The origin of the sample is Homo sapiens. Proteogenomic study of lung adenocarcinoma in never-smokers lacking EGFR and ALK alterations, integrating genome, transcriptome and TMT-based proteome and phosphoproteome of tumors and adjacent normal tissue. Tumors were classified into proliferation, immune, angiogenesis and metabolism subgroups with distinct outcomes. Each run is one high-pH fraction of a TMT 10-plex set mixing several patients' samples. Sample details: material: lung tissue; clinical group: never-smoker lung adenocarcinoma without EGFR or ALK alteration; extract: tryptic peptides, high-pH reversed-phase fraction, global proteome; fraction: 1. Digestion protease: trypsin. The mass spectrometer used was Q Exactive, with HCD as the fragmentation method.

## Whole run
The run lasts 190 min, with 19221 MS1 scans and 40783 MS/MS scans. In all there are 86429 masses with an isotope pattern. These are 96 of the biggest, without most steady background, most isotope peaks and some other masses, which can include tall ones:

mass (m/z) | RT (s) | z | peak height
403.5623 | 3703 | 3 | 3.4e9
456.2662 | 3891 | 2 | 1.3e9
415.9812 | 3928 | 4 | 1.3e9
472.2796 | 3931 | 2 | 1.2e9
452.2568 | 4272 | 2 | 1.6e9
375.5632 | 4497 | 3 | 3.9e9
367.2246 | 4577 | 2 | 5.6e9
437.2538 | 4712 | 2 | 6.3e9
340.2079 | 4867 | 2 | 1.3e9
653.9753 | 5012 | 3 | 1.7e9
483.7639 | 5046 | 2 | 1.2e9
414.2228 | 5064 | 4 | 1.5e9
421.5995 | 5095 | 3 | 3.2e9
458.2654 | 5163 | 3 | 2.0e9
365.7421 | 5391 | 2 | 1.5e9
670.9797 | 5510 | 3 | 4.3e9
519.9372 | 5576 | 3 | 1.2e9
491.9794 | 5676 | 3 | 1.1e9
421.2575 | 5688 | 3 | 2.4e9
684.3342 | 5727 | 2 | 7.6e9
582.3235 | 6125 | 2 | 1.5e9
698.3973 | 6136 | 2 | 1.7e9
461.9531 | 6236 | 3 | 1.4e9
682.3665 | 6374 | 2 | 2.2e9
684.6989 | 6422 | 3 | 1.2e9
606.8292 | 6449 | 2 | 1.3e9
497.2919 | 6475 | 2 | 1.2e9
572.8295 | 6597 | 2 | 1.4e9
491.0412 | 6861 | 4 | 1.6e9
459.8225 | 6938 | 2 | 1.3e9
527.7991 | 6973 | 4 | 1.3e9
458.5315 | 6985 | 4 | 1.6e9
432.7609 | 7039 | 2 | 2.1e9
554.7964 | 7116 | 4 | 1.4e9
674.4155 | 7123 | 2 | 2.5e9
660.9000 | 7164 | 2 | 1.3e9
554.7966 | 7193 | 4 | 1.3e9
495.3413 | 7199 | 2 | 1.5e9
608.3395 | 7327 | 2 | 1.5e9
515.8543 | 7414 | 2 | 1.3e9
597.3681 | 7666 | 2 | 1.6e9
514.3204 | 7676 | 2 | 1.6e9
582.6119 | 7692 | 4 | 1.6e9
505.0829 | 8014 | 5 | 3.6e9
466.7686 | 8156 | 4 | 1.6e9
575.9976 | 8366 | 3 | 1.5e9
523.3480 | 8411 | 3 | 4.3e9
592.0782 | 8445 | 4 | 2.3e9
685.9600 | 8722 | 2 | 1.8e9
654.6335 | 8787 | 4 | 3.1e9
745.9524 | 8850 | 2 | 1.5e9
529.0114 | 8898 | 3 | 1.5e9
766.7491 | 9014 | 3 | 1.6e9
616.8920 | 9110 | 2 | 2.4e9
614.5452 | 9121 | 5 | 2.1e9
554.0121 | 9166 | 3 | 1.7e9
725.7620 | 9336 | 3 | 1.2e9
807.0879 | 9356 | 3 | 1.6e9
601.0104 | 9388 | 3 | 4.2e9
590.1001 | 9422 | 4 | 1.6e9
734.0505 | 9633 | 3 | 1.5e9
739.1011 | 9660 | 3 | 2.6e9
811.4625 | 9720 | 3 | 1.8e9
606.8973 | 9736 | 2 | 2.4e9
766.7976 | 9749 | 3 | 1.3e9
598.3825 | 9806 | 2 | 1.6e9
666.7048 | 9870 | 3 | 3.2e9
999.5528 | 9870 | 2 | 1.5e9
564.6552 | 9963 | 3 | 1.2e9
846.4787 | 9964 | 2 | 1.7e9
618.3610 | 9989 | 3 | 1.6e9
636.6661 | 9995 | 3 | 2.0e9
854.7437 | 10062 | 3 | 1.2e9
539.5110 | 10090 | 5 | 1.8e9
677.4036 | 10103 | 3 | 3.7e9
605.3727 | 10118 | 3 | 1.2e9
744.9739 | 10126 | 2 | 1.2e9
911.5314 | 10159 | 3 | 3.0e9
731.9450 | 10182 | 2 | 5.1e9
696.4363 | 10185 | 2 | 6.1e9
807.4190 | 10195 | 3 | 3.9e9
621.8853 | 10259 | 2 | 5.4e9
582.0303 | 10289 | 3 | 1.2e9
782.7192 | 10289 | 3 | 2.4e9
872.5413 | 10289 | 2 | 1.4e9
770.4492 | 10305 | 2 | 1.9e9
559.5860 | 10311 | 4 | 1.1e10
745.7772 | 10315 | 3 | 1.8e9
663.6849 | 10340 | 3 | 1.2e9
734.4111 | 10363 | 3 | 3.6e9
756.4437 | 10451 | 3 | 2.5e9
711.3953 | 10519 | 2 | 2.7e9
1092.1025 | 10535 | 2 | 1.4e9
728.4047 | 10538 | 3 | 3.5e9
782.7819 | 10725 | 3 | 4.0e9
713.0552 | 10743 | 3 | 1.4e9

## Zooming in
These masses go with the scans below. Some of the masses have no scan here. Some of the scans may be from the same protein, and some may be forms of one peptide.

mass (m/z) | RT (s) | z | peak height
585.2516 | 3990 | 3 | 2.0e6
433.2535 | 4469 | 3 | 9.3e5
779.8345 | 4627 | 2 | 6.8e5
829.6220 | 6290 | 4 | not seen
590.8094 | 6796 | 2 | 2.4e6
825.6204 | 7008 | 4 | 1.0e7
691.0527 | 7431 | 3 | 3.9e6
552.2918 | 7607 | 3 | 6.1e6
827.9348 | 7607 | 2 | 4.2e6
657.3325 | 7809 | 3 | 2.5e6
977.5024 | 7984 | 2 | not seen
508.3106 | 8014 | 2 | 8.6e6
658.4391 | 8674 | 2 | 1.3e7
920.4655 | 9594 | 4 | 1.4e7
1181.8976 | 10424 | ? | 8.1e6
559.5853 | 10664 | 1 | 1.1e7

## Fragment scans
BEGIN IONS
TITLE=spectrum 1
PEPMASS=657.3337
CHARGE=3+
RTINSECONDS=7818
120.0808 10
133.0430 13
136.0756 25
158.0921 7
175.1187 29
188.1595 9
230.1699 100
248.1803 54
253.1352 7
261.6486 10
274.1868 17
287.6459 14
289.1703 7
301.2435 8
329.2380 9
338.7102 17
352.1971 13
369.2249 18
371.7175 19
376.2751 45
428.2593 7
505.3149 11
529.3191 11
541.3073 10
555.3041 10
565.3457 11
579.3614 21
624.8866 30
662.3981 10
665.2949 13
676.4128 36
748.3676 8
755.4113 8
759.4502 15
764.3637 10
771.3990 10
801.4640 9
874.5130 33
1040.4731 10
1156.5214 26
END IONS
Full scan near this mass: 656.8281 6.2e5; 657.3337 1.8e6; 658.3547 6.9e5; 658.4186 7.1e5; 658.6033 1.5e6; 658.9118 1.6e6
Leading candidate: [TMT6plex]-M[Oxidation]QC[Carbamidomethyl]VATC[Carbamidomethyl]PTPPLPPR (prob. 99%)
From: Mucin-5AC (MUC5AC, P98088)
Labelled peaks:
- y1, 175.12
- y3, 369.22
- y5, 579.36
- y6, 676.41
- y6^2, 338.71
- y8, 874.51
- b3, 665.29
- b4, 764.36
- y1-NH3, 158.09
- y3-NH3, 352.20
- y7-H2O, 759.45
- b5-CH4SO, 771.40
- imm C(cam), 133.04
- cleaved tag, 230.17

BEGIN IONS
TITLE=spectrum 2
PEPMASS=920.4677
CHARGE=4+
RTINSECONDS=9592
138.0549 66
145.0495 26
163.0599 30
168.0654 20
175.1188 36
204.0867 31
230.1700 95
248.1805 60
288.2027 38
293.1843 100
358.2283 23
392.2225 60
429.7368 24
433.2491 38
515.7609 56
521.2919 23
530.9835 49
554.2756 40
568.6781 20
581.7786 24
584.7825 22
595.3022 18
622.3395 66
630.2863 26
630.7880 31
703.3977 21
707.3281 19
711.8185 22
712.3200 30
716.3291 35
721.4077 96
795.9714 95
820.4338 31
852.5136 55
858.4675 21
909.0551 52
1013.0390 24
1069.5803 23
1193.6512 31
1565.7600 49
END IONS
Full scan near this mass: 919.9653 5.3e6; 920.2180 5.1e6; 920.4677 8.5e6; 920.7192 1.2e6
Leading candidate: [TMT6plex]-QYTVHGDC[Carbamidomethyl]SYVLTK[TMT6plex]PC[Carbamidomethyl]DSSAFTVLAELR isolated at M+3 (prob. 90%)
From: Mucin-5AC (MUC5AC, P98088)
Labelled peaks:
- y1, 175.12
- y2, 288.20
- y11, 1193.65
- y14, 1565.76
- b1, 358.23
- b2, 521.29
- b3, 622.34
- b4, 721.41
- b5, 858.47
- b5^2, 429.74
- b7^2, 515.76
- b4-H2O, 703.40
- b9-H2O^2, 630.29
- b10-H2O^2, 711.82
- cleaved tag, 230.17
- b9-H2O^2+i, 630.79
- b10-H2O^2+i, 712.32

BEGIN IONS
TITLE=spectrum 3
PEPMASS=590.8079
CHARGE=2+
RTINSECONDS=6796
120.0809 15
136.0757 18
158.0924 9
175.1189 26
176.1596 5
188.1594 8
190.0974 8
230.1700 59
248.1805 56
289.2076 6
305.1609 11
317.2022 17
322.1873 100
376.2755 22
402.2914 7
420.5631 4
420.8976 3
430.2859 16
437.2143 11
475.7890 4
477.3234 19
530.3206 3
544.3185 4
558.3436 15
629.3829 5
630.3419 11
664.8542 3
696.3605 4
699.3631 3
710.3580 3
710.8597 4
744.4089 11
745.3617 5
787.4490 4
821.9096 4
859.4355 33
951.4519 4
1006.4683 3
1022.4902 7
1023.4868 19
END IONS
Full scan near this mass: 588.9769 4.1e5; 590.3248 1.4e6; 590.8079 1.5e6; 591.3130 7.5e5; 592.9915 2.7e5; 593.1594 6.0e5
Leading candidate: [TMT6plex]-SIQADDFR (prob. 90%)
From: Mucin-5AC (MUC5AC, P98088)
Labelled peaks:
- y1, 175.12
- y2, 322.19
- y3, 437.21
- b1, 317.20
- b2, 430.29
- b3, 558.34
- b4, 629.38
- b5, 744.41
- b6, 859.44
- y1-NH3, 158.09
- y2-NH3, 305.16
- a1, 289.21
- a2, 402.29
- imm F, 120.08
- cleaved tag, 230.17

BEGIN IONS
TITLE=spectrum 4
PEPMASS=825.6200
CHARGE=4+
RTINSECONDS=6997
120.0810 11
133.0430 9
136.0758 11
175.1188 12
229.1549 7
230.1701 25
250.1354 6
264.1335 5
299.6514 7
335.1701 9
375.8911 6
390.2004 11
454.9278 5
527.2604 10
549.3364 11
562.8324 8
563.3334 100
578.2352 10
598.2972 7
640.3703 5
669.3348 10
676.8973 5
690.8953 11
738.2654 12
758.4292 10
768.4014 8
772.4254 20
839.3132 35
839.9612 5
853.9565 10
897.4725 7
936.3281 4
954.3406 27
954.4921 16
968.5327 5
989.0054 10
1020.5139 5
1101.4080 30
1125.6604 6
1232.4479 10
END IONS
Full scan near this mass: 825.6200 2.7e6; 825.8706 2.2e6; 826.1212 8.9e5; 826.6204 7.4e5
Leading candidate: [TMT6plex]-C[Carbamidomethyl]HAAVK[TMT6plex]PGTYYSNC[Carbamidomethyl]MFDTC[Carbamidomethyl]NC[Carbamidomethyl]ER (prob. 99%)
From: Mucin-5AC (MUC5AC, P98088)
Labelled peaks:
- y1, 175.12
- y4, 578.24
- y5, 738.27
- y6, 839.31
- y7, 954.34
- y8, 1101.41
- y9, 1232.45
- b1, 390.20
- b2, 527.26
- b2^2, 264.13
- b3, 598.30
- b3^2, 299.65
- b4, 669.33
- b4^2, 335.17
- b5, 768.40
- b6, 1125.66
- b6^2, 563.33
- b6^3, 375.89
- b8^2, 640.37
- b9^2, 690.90
- b10^2, 772.43
- b11^2, 853.96
- b12^2, 897.47
- b13^2, 954.49
- y7-H2O, 936.33
- imm F, 120.08
- imm C(cam), 133.04
- imm Y, 136.08
- cleaved tag, 230.17

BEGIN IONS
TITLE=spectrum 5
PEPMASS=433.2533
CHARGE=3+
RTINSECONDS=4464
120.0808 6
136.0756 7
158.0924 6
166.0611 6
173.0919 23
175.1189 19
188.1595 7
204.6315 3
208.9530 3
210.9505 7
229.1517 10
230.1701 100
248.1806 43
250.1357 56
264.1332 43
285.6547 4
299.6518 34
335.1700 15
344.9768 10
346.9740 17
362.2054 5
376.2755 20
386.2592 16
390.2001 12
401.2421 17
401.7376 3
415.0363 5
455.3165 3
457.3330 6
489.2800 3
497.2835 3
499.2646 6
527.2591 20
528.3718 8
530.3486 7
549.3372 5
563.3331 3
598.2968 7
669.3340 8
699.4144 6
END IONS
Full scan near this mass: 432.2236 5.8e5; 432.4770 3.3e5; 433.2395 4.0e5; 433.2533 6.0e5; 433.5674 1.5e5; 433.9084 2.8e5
Compared with scan 4, this peptide measures about 2001.71 Da lighter. The peaks in common include that scan's b1, b2, b2^2, b3, b3^2, b4, b4^2 and b6^2.
Leading candidate: [TMT6plex]-C[Carbamidomethyl]HAAVK[TMT6plex]PG (prob. 99%)
From: Mucin-5AC (MUC5AC, P98088)
Labelled peaks:
- y2, 173.09
- y3, 530.35
- b1, 390.20
- b2, 527.26
- b2^2, 264.13
- b3, 598.30
- b3^2, 299.65
- b4, 669.33
- b4^2, 335.17
- b6^2, 563.33
- a1, 362.21
- a2, 499.26
- internal AVK[TMT6plex], 528.37
- cleaved tag, 230.17

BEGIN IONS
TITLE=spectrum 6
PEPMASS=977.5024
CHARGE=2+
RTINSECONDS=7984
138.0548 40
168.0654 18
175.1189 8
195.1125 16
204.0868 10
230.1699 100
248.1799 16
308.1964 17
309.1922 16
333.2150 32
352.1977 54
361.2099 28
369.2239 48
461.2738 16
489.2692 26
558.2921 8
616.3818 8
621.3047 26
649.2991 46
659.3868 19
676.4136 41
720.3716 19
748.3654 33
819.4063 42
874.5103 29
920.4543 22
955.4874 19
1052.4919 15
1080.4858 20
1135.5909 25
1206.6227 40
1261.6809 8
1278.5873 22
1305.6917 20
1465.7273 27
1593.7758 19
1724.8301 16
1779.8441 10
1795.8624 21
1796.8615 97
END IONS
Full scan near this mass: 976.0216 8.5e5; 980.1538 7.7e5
Compared with scan 1, this peptide measures about 15.99 Da lighter. Shared peaks include that scan's y1, y3, y6 and y8. Moved by the same mass: that scan's b3 to 649.30, b4 to 748.37.
Leading candidate: [TMT6plex]-MQC[Carbamidomethyl]VATC[Carbamidomethyl]PTPPLPPR (prob. 99%)
From: Mucin-5AC (MUC5AC, P98088)
Labelled peaks:
- y1, 175.12
- y3, 369.22
- y6, 676.41
- y8, 874.51
- y10, 1135.59
- y11, 1206.62
- y12, 1305.69
- y13, 1465.73
- y14, 1593.78
- b1, 361.21
- b2, 489.27
- b3, 649.30
- b4, 748.37
- b5, 819.41
- b6, 920.45
- b7, 1080.49
- b9, 1278.59
- y3-NH3, 352.20
- y6-NH3, 659.39
- a1, 333.22
- a2, 461.27
- a3, 621.30
- a4, 720.37
- a7, 1052.49
- internal PP, 195.11
- internal PPL, 308.20
- cleaved tag, 230.17

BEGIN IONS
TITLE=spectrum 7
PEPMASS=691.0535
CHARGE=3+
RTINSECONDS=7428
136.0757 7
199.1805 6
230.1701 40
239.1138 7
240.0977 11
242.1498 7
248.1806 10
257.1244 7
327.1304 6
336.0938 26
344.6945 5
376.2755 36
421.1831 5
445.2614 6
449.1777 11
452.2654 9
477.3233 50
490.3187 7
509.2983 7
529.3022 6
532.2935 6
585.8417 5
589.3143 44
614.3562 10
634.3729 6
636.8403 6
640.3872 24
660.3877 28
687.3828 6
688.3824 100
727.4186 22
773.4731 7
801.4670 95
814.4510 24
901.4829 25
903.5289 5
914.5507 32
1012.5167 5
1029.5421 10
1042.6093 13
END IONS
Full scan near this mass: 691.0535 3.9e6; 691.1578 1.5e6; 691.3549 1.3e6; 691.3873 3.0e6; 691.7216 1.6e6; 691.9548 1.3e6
Leading candidate: [TMT6plex]-SQSGVLIQQSSSYTK[TMT6plex] (prob. 99%)
From: Mucin-5AC (MUC5AC, P98088)
Labelled peaks:
- y1, 376.28
- y2, 477.32
- y3, 640.39
- y4, 727.42
- y5, 814.45
- y6, 901.48
- y7, 1029.54
- b2, 445.26
- b3, 532.29
- b4, 589.31
- b5, 688.38
- b6, 801.47
- b7, 914.55
- b8, 1042.61
- y7-NH3, 1012.52
- a5, 660.39
- a6, 773.47
- internal IQ, 242.15
- internal QQ, 257.12
- imm Y, 136.08
- cleaved tag, 230.17

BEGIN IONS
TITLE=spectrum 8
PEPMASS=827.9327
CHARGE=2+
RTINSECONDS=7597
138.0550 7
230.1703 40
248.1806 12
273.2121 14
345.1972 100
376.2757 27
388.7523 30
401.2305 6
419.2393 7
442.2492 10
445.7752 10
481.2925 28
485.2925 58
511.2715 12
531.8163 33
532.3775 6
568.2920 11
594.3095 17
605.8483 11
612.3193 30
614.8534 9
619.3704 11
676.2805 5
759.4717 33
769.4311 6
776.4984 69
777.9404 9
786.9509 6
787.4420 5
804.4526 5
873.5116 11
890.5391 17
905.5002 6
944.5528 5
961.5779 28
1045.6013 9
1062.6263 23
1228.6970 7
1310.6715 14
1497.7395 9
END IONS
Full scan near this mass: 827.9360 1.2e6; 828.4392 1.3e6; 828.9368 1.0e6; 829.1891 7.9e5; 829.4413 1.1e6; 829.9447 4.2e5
Leading candidate: [TMT6plex]-DPC[Trioxidation]TANPFRK[TMT6plex] (prob. 90%)
From: Mucin-5AC (MUC5AC, P98088) (or a close relative)
Labelled peaks:
- y1, 376.28
- y2, 532.38
- y4, 776.50
- y5, 890.54
- y5^2, 445.78
- y6, 961.58
- y6^2, 481.29
- y7, 1062.63
- y7^2, 531.82
- y9, 1310.67
- b1, 345.20
- b2, 442.25
- y4-NH3, 759.47
- y5-NH3, 873.51
- y6-NH3, 944.55
- y7-NH3, 1045.60
- b4-H2O, 676.28
- internal PFR, 401.23
- cleaved tag, 230.17

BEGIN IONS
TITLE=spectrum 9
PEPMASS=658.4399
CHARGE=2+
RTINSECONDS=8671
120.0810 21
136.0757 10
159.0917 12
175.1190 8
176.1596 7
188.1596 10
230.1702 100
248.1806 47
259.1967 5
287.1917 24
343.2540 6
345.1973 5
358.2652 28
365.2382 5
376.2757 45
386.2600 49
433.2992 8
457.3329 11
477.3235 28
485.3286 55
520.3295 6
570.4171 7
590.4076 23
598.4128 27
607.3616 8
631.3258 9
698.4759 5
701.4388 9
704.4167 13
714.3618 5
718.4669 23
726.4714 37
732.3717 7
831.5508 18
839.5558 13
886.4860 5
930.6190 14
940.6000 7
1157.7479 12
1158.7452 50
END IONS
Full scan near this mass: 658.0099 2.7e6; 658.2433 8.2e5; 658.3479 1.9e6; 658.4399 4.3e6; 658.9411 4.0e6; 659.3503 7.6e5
Leading candidate: [TMT6plex]-GVVIQLTK[TMT6plex] (prob. 99%)
From: Mucin-5AC (MUC5AC, P98088)
Labelled peaks:
- y1, 376.28
- y2, 477.32
- y3, 590.41
- y4, 718.47
- y5, 831.55
- y6, 930.62
- b1, 287.19
- b2, 386.26
- b3, 485.33
- b4, 598.41
- b5, 726.47
- b6, 839.56
- b7, 940.60
- y4-NH3, 701.44
- a1, 259.20
- a2, 358.27
- a3, 457.33
- a4, 570.42
- a5, 698.48
- cleaved tag, 230.17

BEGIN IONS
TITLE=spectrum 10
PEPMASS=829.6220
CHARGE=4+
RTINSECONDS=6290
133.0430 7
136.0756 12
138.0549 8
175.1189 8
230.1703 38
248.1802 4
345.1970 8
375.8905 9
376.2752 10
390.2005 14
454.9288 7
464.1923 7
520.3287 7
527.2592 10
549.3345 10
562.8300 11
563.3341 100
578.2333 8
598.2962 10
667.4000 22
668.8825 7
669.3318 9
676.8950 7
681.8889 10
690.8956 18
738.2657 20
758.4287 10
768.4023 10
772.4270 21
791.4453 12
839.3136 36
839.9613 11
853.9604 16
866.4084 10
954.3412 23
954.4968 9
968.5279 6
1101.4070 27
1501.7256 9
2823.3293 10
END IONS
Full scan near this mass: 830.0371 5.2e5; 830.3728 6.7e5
Against scan 4, this peptide measures about 16.01 Da heavier. The peaks in common include scan 4's b11^2, b13^2, y1, y4, y5, y6, y7 and y8.
Leading candidate: [TMT6plex]-C[Carbamidomethyl]HAAVK[TMT6plex]PGTYYSNC[Carbamidomethyl]M[Oxidation]FDTC[Carbamidomethyl]NC[Carbamidomethyl]ER (prob. 99%)
From: Mucin-5AC (MUC5AC, P98088)
Labelled peaks:
- y1, 175.12
- y3, 464.19
- y4, 578.23
- y5, 738.27
- y6, 839.31
- y7, 954.34
- y8, 1101.41
- b1, 390.20
- b2, 527.26
- b3, 598.30
- b4, 669.33
- b5, 768.40
- b6^2, 563.33
- b6^3, 375.89
- b9^2, 690.90
- b10^2, 772.43
- b11^2, 853.96
- b13^2, 954.50
- b9-H2O^2, 681.89
- imm C(cam), 133.04
- imm Y, 136.08
- cleaved tag, 230.17

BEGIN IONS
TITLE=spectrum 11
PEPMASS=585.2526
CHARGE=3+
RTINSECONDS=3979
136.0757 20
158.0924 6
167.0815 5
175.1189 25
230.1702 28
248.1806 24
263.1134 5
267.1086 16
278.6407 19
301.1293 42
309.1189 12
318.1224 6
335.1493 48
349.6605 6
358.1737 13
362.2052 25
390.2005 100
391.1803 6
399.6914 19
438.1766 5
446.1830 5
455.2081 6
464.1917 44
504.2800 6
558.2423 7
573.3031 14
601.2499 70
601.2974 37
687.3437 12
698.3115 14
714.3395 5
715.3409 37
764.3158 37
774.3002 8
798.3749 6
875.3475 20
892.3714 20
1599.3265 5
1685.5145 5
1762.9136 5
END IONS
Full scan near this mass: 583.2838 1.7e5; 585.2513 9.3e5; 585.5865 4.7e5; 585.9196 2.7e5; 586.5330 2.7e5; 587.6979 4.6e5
Leading candidate: [TMT6plex]-C[Carbamidomethyl]PNNM[Oxidation]QYHEC[Carbamidomethyl]R (prob. 99%)
From: Mucin-5AC (MUC5AC, P98088)
Labelled peaks:
- y1, 175.12
- y2, 335.15
- y3, 464.19
- y4, 601.25
- y4^2, 301.13
- y5, 764.32
- y6, 892.37
- b1, 390.20
- b3, 601.30
- b4, 715.34
- y1-NH3, 158.09
- y2-NH3, 318.12
- y3-H2O, 446.18
- y6-NH3, 875.35
- y6-NH3^2, 438.18
- b4-NH3, 698.31
- b5-CH4SO, 798.37
- a1, 362.21
- a3, 573.30
- a4, 687.34
- internal HE, 267.11
- imm Y, 136.08
- cleaved tag, 230.17

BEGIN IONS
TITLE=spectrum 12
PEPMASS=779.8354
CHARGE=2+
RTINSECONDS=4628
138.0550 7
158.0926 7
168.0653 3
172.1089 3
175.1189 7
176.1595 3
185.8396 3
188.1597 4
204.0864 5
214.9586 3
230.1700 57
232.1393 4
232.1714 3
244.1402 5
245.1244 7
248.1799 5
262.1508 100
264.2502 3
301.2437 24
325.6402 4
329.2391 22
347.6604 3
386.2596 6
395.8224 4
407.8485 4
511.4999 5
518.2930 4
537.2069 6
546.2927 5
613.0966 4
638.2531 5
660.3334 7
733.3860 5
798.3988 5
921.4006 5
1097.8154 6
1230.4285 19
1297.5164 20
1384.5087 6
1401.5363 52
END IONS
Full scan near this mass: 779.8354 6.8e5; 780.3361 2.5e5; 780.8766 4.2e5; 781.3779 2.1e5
Leading candidate: [TMT6plex]-VGC[Carbamidomethyl]NTC[Carbamidomethyl]TC[Carbamidomethyl]DSR (prob. 99%)
From: Mucin-5AC (MUC5AC, P98088)
Labelled peaks:
- y1, 175.12
- y2, 262.15
- y4, 537.21
- y5, 638.25
- y10, 1230.43
- b1, 329.24
- b2, 386.26
- b3, 546.29
- b4, 660.33
- b9, 1297.52
- y1-NH3, 158.09
- y2-H2O, 244.14
- y2-NH3, 245.12
- a1, 301.24
- a3, 518.29
- cleaved tag, 230.17

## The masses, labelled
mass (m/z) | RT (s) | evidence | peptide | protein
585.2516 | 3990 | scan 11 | [TMT6plex]-C[Carbamidomethyl]PNNM[Oxidation]QYHEC[Carbamidomethyl]R | MUC5AC
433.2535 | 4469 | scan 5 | [TMT6plex]-C[Carbamidomethyl]HAAVK[TMT6plex]PG | MUC5AC
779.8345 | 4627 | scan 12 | [TMT6plex]-VGC[Carbamidomethyl]NTC[Carbamidomethyl]TC[Carbamidomethyl]DSR | MUC5AC
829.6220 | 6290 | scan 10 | [TMT6plex]-C[Carbamidomethyl]HAAVK[TMT6plex]PGTYYSNC[Carbamidomethyl]M[Oxidation]FDTC[Carbamidomethyl]NC[Carbamidomethyl]ER | MUC5AC
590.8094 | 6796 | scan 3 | [TMT6plex]-SIQADDFR | MUC5AC
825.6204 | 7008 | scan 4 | [TMT6plex]-C[Carbamidomethyl]HAAVK[TMT6plex]PGTYYSNC[Carbamidomethyl]MFDTC[Carbamidomethyl]NC[Carbamidomethyl]ER | MUC5AC
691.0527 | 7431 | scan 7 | [TMT6plex]-SQSGVLIQQSSSYTK[TMT6plex] | MUC5AC
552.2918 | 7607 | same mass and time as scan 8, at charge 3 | [TMT6plex]-DPC[Trioxidation]TANPFRK[TMT6plex] | MUC5AC (or a close relative)
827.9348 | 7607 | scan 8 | [TMT6plex]-DPC[Trioxidation]TANPFRK[TMT6plex] | MUC5AC (or a close relative)
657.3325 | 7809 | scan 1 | [TMT6plex]-M[Oxidation]QC[Carbamidomethyl]VATC[Carbamidomethyl]PTPPLPPR | MUC5AC
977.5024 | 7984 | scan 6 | [TMT6plex]-MQC[Carbamidomethyl]VATC[Carbamidomethyl]PTPPLPPR | MUC5AC
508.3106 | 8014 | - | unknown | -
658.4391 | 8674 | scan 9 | [TMT6plex]-GVVIQLTK[TMT6plex] | MUC5AC
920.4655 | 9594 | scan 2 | [TMT6plex]-QYTVHGDC[Carbamidomethyl]SYVLTK[TMT6plex]PC[Carbamidomethyl]DSSAFTVLAELR isolated at M+3 | MUC5AC
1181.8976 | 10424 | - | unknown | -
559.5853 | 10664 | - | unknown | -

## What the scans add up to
- Scans 1, 2, 3, 4, 5, 6, 7, 8, 9, 10, 11 and 12: 10 peptides of Mucin-5AC (MUC5AC, P98088). These scans cover residues 142-149, 164-178, 338-348, 449-476, 576-583, 644-666, 880-890, 1079-1088 and 1222-1236 of its 5654 residues. 1 of the peptides could also come from a close relative.